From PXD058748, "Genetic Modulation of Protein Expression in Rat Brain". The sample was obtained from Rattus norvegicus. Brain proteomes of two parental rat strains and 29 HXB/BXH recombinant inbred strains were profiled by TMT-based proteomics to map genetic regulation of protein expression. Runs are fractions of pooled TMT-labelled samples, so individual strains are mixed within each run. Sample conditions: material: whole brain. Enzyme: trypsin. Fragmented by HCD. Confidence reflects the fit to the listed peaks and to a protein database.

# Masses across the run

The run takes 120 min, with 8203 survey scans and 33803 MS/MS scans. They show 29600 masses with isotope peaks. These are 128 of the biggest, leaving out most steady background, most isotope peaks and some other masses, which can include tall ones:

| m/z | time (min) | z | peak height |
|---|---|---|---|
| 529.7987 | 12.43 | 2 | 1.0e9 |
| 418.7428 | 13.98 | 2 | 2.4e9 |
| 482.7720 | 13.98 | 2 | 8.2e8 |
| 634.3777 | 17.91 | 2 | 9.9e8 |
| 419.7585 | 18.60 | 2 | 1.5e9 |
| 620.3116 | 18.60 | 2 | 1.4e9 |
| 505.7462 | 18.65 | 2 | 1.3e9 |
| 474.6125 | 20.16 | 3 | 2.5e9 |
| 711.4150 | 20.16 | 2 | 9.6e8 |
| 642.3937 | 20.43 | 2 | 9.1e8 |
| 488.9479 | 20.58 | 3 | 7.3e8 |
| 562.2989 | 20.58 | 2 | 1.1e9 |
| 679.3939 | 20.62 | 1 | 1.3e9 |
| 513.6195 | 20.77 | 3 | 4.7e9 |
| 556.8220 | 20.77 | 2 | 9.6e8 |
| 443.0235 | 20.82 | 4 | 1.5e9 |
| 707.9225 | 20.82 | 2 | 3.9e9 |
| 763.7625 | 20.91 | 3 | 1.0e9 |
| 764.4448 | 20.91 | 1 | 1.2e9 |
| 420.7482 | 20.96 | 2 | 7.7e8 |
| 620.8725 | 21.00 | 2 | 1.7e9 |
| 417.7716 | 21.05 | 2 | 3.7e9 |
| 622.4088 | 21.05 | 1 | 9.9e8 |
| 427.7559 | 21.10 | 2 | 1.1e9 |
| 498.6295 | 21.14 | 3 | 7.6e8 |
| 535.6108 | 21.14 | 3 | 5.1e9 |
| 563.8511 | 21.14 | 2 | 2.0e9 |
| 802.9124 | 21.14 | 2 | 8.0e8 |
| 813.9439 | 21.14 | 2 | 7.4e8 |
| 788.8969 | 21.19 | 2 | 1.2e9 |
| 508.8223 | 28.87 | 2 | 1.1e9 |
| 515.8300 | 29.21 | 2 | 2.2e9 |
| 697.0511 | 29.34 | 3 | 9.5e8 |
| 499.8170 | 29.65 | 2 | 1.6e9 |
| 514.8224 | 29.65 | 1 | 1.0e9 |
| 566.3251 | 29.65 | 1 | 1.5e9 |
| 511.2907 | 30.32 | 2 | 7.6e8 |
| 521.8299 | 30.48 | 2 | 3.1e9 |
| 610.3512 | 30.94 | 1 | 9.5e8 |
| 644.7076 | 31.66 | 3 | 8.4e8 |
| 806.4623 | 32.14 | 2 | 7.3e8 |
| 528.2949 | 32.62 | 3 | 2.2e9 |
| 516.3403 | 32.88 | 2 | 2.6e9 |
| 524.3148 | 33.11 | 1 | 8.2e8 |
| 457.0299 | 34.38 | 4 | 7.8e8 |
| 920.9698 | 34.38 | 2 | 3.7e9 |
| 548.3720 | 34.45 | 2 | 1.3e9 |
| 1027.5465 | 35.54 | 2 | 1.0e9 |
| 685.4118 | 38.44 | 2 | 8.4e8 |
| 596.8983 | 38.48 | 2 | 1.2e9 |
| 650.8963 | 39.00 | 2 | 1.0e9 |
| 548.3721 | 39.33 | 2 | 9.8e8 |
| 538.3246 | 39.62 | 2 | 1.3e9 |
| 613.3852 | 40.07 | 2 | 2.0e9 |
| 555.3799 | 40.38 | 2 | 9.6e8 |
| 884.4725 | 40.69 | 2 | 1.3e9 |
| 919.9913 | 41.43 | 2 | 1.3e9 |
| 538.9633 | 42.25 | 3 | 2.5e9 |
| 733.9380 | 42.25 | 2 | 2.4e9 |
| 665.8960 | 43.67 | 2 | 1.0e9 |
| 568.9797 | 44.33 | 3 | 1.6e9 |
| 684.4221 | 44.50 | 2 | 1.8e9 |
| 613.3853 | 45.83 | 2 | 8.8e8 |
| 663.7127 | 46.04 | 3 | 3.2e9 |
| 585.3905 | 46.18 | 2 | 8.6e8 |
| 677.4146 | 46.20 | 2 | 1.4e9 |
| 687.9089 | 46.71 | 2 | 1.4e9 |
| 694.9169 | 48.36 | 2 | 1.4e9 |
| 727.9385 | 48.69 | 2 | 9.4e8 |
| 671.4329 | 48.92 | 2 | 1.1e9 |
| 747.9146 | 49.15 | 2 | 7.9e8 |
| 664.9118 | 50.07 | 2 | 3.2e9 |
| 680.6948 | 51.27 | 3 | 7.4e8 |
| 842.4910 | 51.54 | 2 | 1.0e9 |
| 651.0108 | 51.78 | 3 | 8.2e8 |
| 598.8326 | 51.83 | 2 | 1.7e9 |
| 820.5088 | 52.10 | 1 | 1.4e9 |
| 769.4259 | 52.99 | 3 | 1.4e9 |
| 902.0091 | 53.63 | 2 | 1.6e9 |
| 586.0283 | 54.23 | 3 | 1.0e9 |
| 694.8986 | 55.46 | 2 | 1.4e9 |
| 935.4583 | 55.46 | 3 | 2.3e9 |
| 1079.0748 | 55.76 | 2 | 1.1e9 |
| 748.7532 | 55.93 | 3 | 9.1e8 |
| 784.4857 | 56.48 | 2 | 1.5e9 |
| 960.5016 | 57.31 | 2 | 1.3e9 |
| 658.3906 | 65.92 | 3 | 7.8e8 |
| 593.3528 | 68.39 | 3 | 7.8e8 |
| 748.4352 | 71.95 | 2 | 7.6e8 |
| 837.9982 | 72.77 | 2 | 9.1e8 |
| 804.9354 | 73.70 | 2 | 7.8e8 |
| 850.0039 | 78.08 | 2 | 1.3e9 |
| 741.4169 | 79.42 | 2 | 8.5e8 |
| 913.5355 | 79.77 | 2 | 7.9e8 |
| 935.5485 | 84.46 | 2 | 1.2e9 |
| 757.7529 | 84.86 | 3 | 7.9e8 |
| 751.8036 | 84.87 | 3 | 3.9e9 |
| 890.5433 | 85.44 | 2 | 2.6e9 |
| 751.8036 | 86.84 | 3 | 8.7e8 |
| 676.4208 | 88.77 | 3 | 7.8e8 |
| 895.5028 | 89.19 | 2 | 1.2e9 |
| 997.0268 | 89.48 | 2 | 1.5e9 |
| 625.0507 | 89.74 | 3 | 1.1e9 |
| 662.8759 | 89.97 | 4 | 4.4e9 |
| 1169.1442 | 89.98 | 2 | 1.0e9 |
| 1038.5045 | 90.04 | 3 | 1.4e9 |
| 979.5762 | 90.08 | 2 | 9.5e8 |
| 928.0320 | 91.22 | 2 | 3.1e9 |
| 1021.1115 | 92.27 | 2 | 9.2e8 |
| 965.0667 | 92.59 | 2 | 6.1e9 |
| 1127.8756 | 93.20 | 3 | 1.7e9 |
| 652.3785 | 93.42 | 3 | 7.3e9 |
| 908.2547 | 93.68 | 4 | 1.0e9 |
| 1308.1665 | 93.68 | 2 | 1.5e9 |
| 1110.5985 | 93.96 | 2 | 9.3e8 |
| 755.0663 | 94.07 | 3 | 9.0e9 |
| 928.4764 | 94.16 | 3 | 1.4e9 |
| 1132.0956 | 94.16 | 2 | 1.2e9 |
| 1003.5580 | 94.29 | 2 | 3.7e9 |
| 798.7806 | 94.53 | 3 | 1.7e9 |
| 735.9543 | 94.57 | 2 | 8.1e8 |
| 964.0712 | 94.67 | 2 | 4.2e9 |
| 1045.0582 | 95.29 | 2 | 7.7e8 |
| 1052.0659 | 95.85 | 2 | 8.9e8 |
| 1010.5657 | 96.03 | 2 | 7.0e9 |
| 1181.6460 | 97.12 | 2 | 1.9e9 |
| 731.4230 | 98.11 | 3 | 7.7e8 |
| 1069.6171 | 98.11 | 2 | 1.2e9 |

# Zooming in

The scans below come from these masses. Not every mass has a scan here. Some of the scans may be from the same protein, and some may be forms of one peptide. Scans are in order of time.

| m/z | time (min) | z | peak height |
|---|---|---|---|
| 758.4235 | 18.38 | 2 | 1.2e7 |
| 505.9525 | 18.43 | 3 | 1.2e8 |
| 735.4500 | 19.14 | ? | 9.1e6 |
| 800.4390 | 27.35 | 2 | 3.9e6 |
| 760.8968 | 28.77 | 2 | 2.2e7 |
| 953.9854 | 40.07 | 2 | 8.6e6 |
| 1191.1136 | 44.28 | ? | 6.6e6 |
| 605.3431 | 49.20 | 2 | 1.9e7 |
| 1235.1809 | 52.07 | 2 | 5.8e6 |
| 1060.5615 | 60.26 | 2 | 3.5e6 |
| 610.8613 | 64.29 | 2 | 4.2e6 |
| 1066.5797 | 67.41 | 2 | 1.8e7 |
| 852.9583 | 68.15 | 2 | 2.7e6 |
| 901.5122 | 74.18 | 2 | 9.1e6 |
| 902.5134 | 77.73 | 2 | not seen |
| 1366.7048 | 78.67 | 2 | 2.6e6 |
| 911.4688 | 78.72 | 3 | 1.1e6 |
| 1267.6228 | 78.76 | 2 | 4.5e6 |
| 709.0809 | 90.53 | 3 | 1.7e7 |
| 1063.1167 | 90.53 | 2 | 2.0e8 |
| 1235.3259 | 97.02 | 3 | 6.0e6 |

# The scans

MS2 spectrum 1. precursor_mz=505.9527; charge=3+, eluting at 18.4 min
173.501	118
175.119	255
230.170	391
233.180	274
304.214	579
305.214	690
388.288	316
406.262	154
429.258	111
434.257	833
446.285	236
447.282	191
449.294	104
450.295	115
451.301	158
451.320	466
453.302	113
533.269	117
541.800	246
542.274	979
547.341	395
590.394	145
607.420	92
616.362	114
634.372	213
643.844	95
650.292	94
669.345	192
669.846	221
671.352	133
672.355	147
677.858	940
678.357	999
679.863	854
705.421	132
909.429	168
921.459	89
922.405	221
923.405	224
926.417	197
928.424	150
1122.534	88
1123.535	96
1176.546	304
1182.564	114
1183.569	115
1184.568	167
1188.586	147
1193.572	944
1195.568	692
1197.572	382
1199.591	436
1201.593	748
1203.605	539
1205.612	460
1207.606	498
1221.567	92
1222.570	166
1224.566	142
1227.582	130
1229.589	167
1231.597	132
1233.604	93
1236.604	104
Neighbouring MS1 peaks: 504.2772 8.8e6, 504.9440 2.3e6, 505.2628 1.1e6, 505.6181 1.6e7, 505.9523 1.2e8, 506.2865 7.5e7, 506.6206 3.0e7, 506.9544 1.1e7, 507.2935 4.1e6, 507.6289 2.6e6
Candidates:
  [TMTpro]-ELSC[Carbamidomethyl]DRK[TMTpro], 0.99
Matched peaks:
- 304.214: y2++
- 305.214: intact tag
- 406.262: a1
- 434.257: b1
- 451.320: y1
- 533.269: b6++
- 541.800: y6++
- 547.341: b2
- 590.394: y2-NH3
- 607.420: y2
- 616.362: b3-H2O
- 634.372: b3
- 705.421: y3-NH3
- 909.429: b5

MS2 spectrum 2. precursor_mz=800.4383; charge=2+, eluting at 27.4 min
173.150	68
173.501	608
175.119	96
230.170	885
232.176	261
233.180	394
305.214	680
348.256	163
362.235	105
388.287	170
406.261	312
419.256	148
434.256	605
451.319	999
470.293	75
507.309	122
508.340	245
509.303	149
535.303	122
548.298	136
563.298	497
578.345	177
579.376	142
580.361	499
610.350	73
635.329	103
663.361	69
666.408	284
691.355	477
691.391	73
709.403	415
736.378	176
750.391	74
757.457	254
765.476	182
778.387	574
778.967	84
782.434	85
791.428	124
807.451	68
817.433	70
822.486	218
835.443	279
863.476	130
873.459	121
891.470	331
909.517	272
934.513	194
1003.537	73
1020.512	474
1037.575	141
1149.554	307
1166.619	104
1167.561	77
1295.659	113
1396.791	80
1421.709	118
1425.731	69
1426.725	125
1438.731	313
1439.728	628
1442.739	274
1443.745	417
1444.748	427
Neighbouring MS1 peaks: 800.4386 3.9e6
Candidates:
  [TMTpro]-EEQSLEEK[TMTpro], 0.99
Matched peaks:
- 305.214: intact tag
- 406.261: a1
- 434.256: b1
- 451.319: y1
- 535.303: a2
- 563.298: b2
- 580.361: y2
- 663.361: a3
- 691.355: b3
- 691.391: y3-H2O
- 709.403: y3
- 750.391: a4
- 778.387: b4
- 791.428: p-H2O++
- 822.486: y4
- 863.476: a5
- 873.459: b5-H2O
- 891.470: b5
- 909.517: y5
- 1020.512: b6
- 1037.575: y6
- 1149.554: b7
- 1166.619: y7

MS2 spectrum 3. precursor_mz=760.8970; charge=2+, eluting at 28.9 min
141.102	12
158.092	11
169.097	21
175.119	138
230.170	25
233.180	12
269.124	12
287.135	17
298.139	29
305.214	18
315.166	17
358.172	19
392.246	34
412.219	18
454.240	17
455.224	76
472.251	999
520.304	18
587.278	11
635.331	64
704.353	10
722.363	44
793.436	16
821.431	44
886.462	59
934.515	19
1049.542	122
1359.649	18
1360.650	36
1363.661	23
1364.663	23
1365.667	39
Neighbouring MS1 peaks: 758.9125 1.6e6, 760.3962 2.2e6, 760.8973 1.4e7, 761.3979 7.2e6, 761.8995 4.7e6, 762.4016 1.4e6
Candidates:
  [TMTpro]-SQDSVLDPAER, 0.99
Matched peaks:
- 141.102: int(PA-CO)
- 158.092: y1-NH3
- 169.097: int(PA)
- 175.119: y1
- 287.135: y2-NH3
- 298.139: int(PAE)
- 305.214: intact tag
- 358.172: y3-NH3
- 392.246: b1
- 454.240: y4-H2O
- 455.224: y4-NH3
- 472.251: y4
- 520.304: b2
- 587.278: y5
- 635.331: b3
- 704.353: b4-H2O
- 722.363: b4
- 793.436: a5
- 821.431: b5
- 886.462: y8
- 934.515: b6
- 1049.542: b7

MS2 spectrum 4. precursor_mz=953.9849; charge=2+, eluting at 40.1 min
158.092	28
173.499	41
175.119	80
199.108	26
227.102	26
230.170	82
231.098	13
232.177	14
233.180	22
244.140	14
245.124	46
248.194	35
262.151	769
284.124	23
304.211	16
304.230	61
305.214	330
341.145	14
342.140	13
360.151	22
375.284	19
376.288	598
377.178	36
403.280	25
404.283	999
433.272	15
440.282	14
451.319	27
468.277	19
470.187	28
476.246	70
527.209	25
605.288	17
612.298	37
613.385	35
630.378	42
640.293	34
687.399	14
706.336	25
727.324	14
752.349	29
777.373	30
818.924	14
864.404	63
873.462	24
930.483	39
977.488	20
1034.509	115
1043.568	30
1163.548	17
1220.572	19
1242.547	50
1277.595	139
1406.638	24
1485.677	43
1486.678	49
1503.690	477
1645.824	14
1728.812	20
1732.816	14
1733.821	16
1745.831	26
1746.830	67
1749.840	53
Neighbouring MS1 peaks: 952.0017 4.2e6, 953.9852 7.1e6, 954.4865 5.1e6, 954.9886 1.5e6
Candidates:
  [TMTpro]-VPEGGEGISATEVDSR, 0.99
Matched peaks:
- 158.092: y1-NH3
- 175.119: y1
- 199.108: int(PE-CO)
- 227.102: int(PE)
- 231.098: int(TE)
- 244.140: y2-H2O
- 245.124: y2-NH3
- 262.151: y2
- 284.124: int(PEG)
- 305.214: intact tag
- 341.145: int(PEGG)
- 360.151: y3-NH3
- 376.288: a1
- 377.178: y3
- 404.283: b1
- 470.187: int(PEGGE)
- 476.246: y4
- 527.209: int(PEGGEG)
- 605.288: y5
- 630.378: b3
- 687.399: b4
- 706.336: y6
- 752.349: y15++
- 777.373: y7
- 864.404: y8
- 873.462: b6
- 930.483: b7
- 977.488: y9
- 1034.509: y10
- 1043.568: b8
- 1163.548: y11
- 1220.572: y12
- 1277.595: y13
- 1406.638: y14
- 1485.677: y15-H2O
- 1486.678: y15-H2O isotope
- 1503.690: y15
- 1645.824: b14

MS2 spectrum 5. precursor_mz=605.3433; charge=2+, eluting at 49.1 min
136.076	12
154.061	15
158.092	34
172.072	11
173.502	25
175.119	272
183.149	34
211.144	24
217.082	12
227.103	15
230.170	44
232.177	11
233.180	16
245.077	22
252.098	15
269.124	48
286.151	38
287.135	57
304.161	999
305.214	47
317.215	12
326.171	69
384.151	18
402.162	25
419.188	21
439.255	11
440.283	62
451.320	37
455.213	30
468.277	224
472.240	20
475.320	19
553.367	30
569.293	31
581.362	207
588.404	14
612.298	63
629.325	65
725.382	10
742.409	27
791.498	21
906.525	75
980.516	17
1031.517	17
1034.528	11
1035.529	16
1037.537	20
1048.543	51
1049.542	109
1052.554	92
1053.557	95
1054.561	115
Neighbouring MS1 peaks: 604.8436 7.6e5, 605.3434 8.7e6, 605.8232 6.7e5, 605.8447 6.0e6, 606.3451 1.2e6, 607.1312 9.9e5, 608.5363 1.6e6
Candidates:
  [TMTpro]-YLPLDER, 0.95
Matched peaks:
- 136.076: immonium Y
- 158.092: y1-NH3
- 175.119: y1
- 183.149: int(LP-CO)
- 211.144: int(LP)
- 217.082: int(DE-CO)
- 245.077: int(DE)
- 286.151: y2-H2O
- 287.135: y2-NH3
- 304.161: y2
- 305.214: intact tag
- 326.171: int(PLD)
- 402.162: y3-NH3
- 419.188: y3
- 439.255: int(LPLD)
- 440.283: a1
- 455.213: int(PLDE)
- 468.277: b1
- 553.367: a2
- 581.362: b2
- 612.298: y5-NH3
- 629.325: y5
- 725.382: y6-NH3
- 742.409: y6
- 791.498: b4
- 906.525: b5

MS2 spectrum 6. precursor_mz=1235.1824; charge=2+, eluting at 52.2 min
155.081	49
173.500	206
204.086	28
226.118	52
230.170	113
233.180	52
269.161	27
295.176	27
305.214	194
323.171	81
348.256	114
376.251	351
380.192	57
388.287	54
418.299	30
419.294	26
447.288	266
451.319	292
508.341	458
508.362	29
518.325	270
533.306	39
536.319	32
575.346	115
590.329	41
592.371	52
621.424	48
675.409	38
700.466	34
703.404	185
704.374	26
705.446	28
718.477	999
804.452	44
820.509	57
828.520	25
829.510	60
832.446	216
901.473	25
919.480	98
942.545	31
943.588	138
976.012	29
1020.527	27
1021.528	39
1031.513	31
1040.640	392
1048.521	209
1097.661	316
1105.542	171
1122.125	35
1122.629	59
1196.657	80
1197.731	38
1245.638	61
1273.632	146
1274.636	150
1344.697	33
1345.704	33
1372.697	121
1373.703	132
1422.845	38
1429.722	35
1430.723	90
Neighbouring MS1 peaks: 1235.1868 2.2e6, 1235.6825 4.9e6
Candidates:
  [TMTpro]-AAAGQESEGPAVGPPQPLGK[TMTpro], 0.99
Matched peaks:
- 155.081: int(GP)
- 226.118: int(PQ)
- 305.214: intact tag
- 323.171: int(PPQ)
- 348.256: a1
- 376.251: b1
- 380.192: int(GPPQ)
- 419.294: a2
- 447.288: b2
- 451.319: y1
- 508.341: y2
- 518.325: b3
- 533.306: int(PPQPL)
- 575.346: b4
- 590.329: int(PPQPLG)
- 621.424: y3
- 675.409: a5
- 700.466: y4-H2O
- 703.404: b5
- 718.477: y4
- 804.452: a6
- 829.510: y5-NH3
- 832.446: b6
- 901.473: b7-H2O
- 919.480: b7
- 943.588: y6
- 1020.527: a8
- 1040.640: y7
- 1048.521: b8
- 1097.661: y8
- 1105.542: b9
- 1245.638: a11
- 1273.632: b11
- 1274.636: b11 isotope
- 1344.697: a12
- 1345.704: a12 isotope
- 1372.697: b12
- 1373.703: b12 isotope
- 1429.722: b13

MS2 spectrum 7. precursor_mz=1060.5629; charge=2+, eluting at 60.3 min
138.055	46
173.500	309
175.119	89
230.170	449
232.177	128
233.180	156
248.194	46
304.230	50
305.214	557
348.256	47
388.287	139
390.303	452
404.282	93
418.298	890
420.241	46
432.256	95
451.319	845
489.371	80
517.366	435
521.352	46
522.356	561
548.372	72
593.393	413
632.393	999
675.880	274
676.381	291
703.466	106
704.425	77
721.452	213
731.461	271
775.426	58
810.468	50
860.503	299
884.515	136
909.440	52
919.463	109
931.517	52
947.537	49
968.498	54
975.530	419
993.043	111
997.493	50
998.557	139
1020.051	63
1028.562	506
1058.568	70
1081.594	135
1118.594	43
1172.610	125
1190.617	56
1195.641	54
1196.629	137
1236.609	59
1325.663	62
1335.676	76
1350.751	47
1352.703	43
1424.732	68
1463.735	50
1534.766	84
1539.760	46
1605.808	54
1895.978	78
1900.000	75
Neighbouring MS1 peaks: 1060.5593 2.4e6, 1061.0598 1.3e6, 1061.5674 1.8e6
Candidates:
  [TMTpro]-LVDVEDM[Oxidation]NYQAAK[TMTpro], 0.99
Matched peaks:
- 305.214: intact tag
- 390.303: a1
- 418.298: b1
- 451.319: y1
- 489.371: a2
- 517.366: b2
- 522.356: y2
- 593.393: y3
- 632.393: b3
- 703.466: a4
- 704.425: y4-NH3
- 721.452: y4
- 731.461: b4
- 860.503: b5
- 884.515: y5
- 947.537: a6
- 975.530: b6
- 998.557: y6
- 1028.562: p-CH4SO++
- 1058.568: b7-CH4SO
- 1081.594: y7-CH4SO
- 1172.610: b8-CH4SO
- 1196.629: y8-CH4SO
- 1236.609: b8
- 1325.663: y9-CH4SO
- 1335.676: b9-CH4SO
- 1424.732: y10-CH4SO
- 1463.735: b10-CH4SO
- 1534.766: b11-CH4SO
- 1539.760: y11-CH4SO
- 1605.808: b12-CH4SO

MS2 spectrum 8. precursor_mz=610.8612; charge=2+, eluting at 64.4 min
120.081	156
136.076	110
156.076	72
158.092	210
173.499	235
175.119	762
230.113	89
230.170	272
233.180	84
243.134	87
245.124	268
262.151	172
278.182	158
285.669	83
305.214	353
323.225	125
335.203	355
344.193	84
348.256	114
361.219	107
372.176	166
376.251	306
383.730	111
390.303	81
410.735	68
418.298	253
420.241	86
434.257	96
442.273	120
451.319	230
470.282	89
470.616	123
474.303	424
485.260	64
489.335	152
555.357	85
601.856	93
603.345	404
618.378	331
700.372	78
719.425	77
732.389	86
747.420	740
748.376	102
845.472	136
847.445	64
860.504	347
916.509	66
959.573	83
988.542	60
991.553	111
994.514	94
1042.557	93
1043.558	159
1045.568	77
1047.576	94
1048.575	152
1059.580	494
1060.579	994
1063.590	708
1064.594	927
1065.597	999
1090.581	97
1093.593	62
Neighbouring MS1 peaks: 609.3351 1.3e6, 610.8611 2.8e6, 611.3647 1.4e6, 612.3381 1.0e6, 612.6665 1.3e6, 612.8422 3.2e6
Candidates:
  [TMTpro]-ALEELVSR, 0.99
Matched peaks:
- 158.092: y1-NH3
- 175.119: y1
- 245.124: y2-NH3
- 262.151: y2
- 305.214: intact tag
- 344.193: y3-NH3
- 348.256: a1
- 361.219: y3
- 372.176: int(LEE)
- 376.251: b1
- 474.303: y4
- 485.260: int(LEEL)
- 489.335: b2
- 601.856: p-H2O++
- 603.345: y5
- 618.378: b3
- 719.425: a4
- 732.389: y6
- 747.420: b4
- 845.472: y7
- 860.504: b5
- 959.573: b6

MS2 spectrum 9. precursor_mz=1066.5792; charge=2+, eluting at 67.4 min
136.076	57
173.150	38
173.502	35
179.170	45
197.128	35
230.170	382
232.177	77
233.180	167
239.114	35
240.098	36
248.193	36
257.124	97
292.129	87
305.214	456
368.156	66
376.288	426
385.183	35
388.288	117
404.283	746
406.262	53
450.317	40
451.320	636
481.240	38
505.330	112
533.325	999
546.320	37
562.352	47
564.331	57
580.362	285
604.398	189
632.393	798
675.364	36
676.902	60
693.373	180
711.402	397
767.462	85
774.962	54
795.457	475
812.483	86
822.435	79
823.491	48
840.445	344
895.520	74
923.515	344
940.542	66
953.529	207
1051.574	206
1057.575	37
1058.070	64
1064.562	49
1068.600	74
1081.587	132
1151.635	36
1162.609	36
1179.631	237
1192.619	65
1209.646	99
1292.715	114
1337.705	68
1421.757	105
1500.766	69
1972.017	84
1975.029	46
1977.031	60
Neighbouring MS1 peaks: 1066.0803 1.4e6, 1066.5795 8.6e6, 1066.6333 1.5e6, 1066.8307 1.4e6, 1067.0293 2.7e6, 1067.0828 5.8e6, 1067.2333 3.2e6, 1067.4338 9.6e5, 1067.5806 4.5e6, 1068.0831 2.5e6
Candidates:
  [TMTpro]-VEVYQQQIEMEK[TMTpro], 0.99
Matched peaks:
- 136.076: immonium Y
- 257.124: int(QQ)
- 292.129: int(YQ)
- 305.214: intact tag
- 376.288: a1
- 385.183: int(QQQ)
- 404.283: b1
- 451.320: y1
- 505.330: a2
- 533.325: b2
- 562.352: y2-H2O
- 580.362: y2
- 604.398: a3
- 632.393: b3
- 711.402: y3
- 767.462: a4
- 795.457: b4
- 822.435: y4-H2O
- 840.445: y4
- 895.520: a5
- 923.515: b5
- 953.529: y5
- 1051.574: b6
- 1057.575: p-H2O++
- 1058.070: p-NH3++
- 1064.562: y6-NH3
- 1081.587: y6
- 1151.635: a7
- 1162.609: b7-NH3
- 1179.631: b7
- 1192.619: y7-NH3
- 1209.646: y7
- 1292.715: b8
- 1337.705: y8
- 1421.757: b9
- 1500.766: y9

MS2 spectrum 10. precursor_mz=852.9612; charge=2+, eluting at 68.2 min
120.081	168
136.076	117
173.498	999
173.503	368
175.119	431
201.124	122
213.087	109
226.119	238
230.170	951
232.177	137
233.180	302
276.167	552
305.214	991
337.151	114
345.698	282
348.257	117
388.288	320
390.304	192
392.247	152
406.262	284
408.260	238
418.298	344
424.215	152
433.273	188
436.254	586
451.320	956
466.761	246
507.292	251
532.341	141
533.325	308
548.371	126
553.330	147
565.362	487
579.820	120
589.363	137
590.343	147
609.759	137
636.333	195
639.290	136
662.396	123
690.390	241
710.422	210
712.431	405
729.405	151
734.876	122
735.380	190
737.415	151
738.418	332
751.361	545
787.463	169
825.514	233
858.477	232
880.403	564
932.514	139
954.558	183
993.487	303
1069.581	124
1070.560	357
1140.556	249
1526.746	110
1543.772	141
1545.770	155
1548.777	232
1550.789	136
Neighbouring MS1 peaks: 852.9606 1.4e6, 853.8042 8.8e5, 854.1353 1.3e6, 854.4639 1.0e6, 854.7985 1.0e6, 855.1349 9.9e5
Candidates:
  [TMTpro]-MAEDELFNK[TMTpro], 0.99
Matched peaks:
- 120.081: immonium F
- 305.214: intact tag
- 408.260: a1
- 436.254: b1
- 451.320: y1
- 507.292: b2
- 565.362: y2
- 636.333: b3
- 712.431: y3
- 751.361: b4
- 825.514: y4
- 880.403: b5
- 954.558: y5
- 993.487: b6
- 1069.581: y6
- 1140.556: b7

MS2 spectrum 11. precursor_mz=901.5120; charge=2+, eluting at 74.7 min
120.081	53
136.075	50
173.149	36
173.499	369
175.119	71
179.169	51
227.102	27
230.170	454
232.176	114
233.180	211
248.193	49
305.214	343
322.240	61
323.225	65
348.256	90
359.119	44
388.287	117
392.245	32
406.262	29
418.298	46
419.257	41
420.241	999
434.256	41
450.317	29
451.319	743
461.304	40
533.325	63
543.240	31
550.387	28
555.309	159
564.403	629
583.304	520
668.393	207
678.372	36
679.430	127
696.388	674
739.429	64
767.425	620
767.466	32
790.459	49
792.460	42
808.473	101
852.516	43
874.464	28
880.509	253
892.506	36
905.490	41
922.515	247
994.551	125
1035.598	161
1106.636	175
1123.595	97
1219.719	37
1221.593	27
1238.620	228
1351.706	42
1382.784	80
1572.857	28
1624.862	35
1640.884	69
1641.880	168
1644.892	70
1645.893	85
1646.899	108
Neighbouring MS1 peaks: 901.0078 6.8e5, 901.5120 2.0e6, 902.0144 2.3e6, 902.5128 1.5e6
Candidates:
  [TMTpro]-DYIALNEDLK[TMTpro], 0.50
  [TMTpro]-DYLALNEDLK[TMTpro], 0.50
Matched peaks under the best match:
- 136.075: immonium Y
- 305.214: intact tag
- 359.119: int(NED)
- 392.245: a1
- 420.241: b1
- 451.319: y1
- 555.309: a2
- 564.403: y2
- 583.304: b2
- 668.393: a3
- 678.372: b3-H2O
- 679.430: y3
- 696.388: b3
- 739.429: a4
- 767.425: b4
- 790.459: y4-H2O
- 808.473: y4
- 852.516: a5
- 880.509: b5
- 892.506: p-H2O++
- 905.490: y5-NH3
- 922.515: y5
- 994.551: b6
- 1035.598: y6
- 1106.636: y7
- 1123.595: b7
- 1219.719: y8
- 1221.593: b8-NH3
- 1238.620: b8
- 1351.706: b9
- 1382.784: y9

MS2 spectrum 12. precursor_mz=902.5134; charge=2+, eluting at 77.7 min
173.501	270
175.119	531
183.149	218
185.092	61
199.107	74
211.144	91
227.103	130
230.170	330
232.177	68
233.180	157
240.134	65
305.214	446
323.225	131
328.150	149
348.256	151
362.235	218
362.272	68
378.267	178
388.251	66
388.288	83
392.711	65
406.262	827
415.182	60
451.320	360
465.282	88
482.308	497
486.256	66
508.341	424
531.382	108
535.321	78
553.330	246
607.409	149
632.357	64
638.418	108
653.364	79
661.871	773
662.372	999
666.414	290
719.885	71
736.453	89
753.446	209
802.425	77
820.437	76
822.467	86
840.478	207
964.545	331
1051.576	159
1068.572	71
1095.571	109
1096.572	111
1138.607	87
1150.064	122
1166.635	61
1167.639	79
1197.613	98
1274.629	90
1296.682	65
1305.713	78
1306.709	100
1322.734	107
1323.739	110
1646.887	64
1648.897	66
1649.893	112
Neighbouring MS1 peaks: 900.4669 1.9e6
Candidates:
  [TMTpro]-TFLSSPMEVGK[TMTpro], 0.99
Matched peaks:
- 305.214: intact tag
- 378.267: a1
- 406.262: b1
- 451.320: y1
- 508.341: y2
- 535.321: b2-H2O
- 553.330: b2
- 607.409: y3
- 638.418: a3
- 666.414: b3
- 736.453: y4
- 753.446: b4
- 822.467: b5-H2O
- 840.478: b5
- 964.545: y6
- 1051.576: y7
- 1068.572: b7
- 1138.607: y8
- 1197.613: b8
- 1296.682: b9
Probable co-eluting peptide: [TMTpro]-TPETSVMSEDPISNLC[Carbamidomethyl]RPPLR (3+), giving y1 175.119, y4 482.308, b3 632.357, b5 820.437, y11 1322.734

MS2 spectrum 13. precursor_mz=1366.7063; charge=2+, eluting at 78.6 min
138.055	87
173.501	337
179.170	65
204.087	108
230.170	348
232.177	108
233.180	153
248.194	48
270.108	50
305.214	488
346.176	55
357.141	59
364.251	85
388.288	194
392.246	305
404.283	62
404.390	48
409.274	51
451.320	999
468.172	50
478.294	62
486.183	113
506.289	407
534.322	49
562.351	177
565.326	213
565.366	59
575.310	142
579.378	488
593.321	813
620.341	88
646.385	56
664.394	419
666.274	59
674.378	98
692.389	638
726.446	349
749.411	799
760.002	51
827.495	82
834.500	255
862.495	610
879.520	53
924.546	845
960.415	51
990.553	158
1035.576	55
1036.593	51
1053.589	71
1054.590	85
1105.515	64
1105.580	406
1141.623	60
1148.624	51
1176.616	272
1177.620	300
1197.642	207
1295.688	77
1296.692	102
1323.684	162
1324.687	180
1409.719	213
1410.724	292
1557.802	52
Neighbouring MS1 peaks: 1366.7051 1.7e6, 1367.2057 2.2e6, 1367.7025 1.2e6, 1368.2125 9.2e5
Candidates:
  [TMTpro]-SNSVGIQDAFPDGSEPTFQK[TMTpro], 0.99
Matched peaks:
- 270.108: int(PDG)
- 305.214: intact tag
- 346.176: int(PTF)
- 357.141: int(PDGS)
- 364.251: a1
- 392.246: b1
- 451.320: y1
- 478.294: a2
- 486.183: int(PDGSE)
- 506.289: b2
- 562.351: y2-NH3
- 565.326: a3
- 575.310: b3-H2O
- 579.378: y2
- 593.321: b3
- 664.394: a4
- 674.378: b4-H2O
- 692.389: b4
- 726.446: y3
- 749.411: b5
- 827.495: y4
- 834.500: a6
- 862.495: b6
- 924.546: y5
- 990.553: b7
- 1035.576: y6-H2O
- 1053.589: y6
- 1054.590: y6 isotope
- 1105.580: b8
- 1148.624: a9
- 1176.616: b9
- 1177.620: b9 isotope
- 1197.642: y8
- 1295.688: a10
- 1296.692: a10 isotope
- 1323.684: b10
- 1324.687: b10 isotope
- 1409.719: y10
- 1410.724: y10 isotope

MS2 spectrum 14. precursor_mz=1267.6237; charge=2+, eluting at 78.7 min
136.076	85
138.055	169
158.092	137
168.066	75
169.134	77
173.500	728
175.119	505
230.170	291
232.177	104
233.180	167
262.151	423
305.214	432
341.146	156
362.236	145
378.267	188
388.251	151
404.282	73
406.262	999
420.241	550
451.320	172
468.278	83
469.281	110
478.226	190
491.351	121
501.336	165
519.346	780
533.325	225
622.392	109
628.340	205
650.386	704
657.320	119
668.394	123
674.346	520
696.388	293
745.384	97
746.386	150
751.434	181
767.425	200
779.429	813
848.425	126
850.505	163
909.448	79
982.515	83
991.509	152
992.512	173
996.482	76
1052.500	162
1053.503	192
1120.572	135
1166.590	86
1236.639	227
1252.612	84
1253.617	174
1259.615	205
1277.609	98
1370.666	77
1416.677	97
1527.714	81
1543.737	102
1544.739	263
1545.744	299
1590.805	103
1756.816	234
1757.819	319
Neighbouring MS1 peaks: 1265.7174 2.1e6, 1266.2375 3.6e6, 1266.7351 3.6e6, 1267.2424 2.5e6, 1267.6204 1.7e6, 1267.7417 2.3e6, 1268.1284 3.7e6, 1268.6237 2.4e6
Candidates:
  [TMTpro]-TLMEPDQYSLGSYAPVSESR, 0.99
Matched peaks:
- 136.076: immonium Y
- 158.092: y1-NH3
- 175.119: y1
- 262.151: y2
- 305.214: intact tag
- 341.146: int(PDQ)
- 378.267: a1
- 406.262: b1
- 478.226: y4
- 491.351: a2
- 501.336: b2-H2O
- 519.346: b2
- 622.392: a3
- 650.386: b3
- 657.320: y6-NH3
- 674.346: y6
- 745.384: y7
- 751.434: a4
- 779.429: b4
- 991.509: b6
- 992.512: b6 isotope
- 1052.500: y10
- 1053.503: y10 isotope
- 1252.612: y12
- 1543.737: y14

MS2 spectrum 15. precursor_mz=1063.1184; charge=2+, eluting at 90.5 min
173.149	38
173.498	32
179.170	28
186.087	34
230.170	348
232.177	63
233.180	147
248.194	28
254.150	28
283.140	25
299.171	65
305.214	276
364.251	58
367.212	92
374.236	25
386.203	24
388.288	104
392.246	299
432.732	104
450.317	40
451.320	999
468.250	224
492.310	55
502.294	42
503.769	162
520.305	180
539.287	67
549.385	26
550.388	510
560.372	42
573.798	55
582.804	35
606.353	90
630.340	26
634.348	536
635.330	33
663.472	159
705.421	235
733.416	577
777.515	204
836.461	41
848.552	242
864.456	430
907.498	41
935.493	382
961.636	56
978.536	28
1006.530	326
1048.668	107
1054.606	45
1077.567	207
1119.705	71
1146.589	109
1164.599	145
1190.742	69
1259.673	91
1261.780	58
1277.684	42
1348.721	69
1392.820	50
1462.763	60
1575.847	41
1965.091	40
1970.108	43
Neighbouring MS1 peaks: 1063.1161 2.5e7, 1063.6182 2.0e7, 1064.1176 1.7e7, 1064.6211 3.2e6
Candidates:
  [TMTpro]-SQNVMAAASIANIVK[TMTpro], 0.99
Matched peaks:
- 186.087: int(AN)
- 299.171: int(IAN)
- 305.214: intact tag
- 364.251: a1
- 386.203: int(SIAN)
- 392.246: b1
- 451.320: y1
- 492.310: a2
- 502.294: b2-H2O
- 520.305: b2
- 550.388: y2
- 606.353: a3
- 634.348: b3
- 663.472: y3
- 705.421: a4
- 733.416: b4
- 777.515: y4
- 836.461: a5
- 848.552: y5
- 864.456: b5
- 907.498: a6
- 935.493: b6
- 961.636: y6
- 978.536: a7
- 1006.530: b7
- 1048.668: y7
- 1054.606: p-NH3++
- 1077.567: b8
- 1119.705: y8
- 1146.589: b9-H2O
- 1164.599: b9
- 1190.742: y9
- 1259.673: b10-H2O
- 1261.780: y10
- 1277.684: b10
- 1348.721: b11
- 1392.820: y11
- 1462.763: b12
- 1575.847: b13

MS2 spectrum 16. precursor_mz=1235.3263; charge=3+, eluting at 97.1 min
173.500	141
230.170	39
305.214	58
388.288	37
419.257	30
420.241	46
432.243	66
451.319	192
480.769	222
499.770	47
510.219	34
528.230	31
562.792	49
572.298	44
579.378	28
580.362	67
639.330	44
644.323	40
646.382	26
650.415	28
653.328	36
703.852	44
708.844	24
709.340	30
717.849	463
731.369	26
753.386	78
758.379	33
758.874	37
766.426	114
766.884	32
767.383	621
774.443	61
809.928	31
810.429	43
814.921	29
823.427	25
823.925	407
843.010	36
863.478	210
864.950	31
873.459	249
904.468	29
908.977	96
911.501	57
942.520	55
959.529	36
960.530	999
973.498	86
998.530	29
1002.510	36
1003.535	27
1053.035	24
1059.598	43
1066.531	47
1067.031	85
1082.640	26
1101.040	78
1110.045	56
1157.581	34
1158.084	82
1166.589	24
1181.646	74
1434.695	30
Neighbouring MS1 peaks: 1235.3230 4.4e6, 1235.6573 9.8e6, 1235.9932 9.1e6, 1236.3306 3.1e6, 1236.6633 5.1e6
Candidates:
  [TMTpro]-NLNQHSGSYEVIVAEGESLLLSVPPGEEK[TMTpro], 0.99
Matched peaks:
- 305.214: intact tag
- 419.257: b1
- 432.243: y5++
- 451.319: y1
- 480.769: y6++
- 499.770: b6++
- 510.219: int(PPGEE)
- 562.792: b8-H2O++
- 580.362: y2
- 644.323: b9-H2O++
- 646.382: b3
- 653.328: b9++
- 708.844: b10-H2O++
- 709.340: b10-NH3++
- 717.849: b10++
- 758.379: b11-H2O++
- 758.874: b11-NH3++
- 766.426: y4
- 767.383: b11++
- 774.443: b4
- 814.921: b12-H2O++
- 823.925: b12++
- 863.478: y5
- 864.950: b13-NH3++
- 873.459: b13++
- 908.977: b14++
- 911.501: b5
- 942.520: y6-H2O
- 960.530: y6
- 973.498: b15++
- 998.530: b6
- 1059.598: y7
- 1066.531: b17++
- 1067.031: b17++ isotope
- 1101.040: b18-H2O++
- 1110.045: b18++
- 1157.581: b19-H2O++
- 1158.084: b19-NH3++
- 1166.589: b19++
- 1434.695: b10

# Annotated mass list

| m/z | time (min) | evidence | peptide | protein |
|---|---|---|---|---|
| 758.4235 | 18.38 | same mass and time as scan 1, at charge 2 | [TMTpro]-ELSC[Carbamidomethyl]DRK[TMTpro] | Map1a |
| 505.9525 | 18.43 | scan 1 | [TMTpro]-ELSC[Carbamidomethyl]DRK[TMTpro] | Map1a |
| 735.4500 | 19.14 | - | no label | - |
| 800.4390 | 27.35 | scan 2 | [TMTpro]-EEQSLEEK[TMTpro] | a variant or close relative of Macf1 |
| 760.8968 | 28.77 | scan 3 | [TMTpro]-SQDSVLDPAER | Macf1 |
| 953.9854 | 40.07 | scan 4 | [TMTpro]-VPEGGEGISATEVDSR | Macf1 |
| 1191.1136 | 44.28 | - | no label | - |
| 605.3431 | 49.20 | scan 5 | [TMTpro]-YLPLDER | Slc27a1 |
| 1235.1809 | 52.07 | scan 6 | [TMTpro]-AAAGQESEGPAVGPPQPLGK[TMTpro] | Arid1a |
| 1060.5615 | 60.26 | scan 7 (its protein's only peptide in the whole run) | [TMTpro]-LVDVEDM[Oxidation]NYQAAK[TMTpro] | Acsl1 (rests on one peptide) |
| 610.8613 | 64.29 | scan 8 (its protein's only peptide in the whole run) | [TMTpro]-ALEELVSR | Tbc1d22b (rests on one peptide) |
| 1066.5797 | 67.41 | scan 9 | [TMTpro]-VEVYQQQIEMEK[TMTpro] | Macf1 |
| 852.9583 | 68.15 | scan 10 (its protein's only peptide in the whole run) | [TMTpro]-MAEDELFNK[TMTpro] | Nup107 (rests on one peptide) |
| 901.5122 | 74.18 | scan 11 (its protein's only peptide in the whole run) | [TMTpro]-DYIALNEDLK[TMTpro] (I or L uncertain) | RT1-Aw2 (or a close relative) (rests on one peptide) |
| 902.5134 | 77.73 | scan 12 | [TMTpro]-TFLSSPMEVGK[TMTpro] | Rapgef2 |
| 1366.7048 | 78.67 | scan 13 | [TMTpro]-SNSVGIQDAFPDGSEPTFQK[TMTpro] | Arid1a |
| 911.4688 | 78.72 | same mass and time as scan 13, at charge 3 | [TMTpro]-SNSVGIQDAFPDGSEPTFQK[TMTpro] | Arid1a |
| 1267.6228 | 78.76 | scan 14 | [TMTpro]-TLMEPDQYSLGSYAPVSESR | Rapgef2 |
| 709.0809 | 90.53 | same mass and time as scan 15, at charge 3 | [TMTpro]-SQNVMAAASIANIVK[TMTpro] | Tcp1 |
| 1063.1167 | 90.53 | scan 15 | [TMTpro]-SQNVMAAASIANIVK[TMTpro] | Tcp1 |
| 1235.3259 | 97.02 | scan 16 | [TMTpro]-NLNQHSGSYEVIVAEGESLLLSVPPGEEK[TMTpro] | Macf1 |

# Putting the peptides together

- Scans 2, 3, 4, 9 and 16: 5 peptides of Microtubule-actin cross-linking factor 1 (Macf1, D3ZHV2) or of its close relatives.
- Scans 6 and 13: 2 peptides of AT-rich interaction domain 1A (Arid1a, D4A3E3). These scans cover residues 50-69 and 1179-1198 of its 2291 residues.
- Scans 12 and 14: 2 peptides of Rap guanine nucleotide exchange factor 2 (Rapgef2, F1M386). These scans cover residues 304-314 and 1192-1211 of its 1496 residues.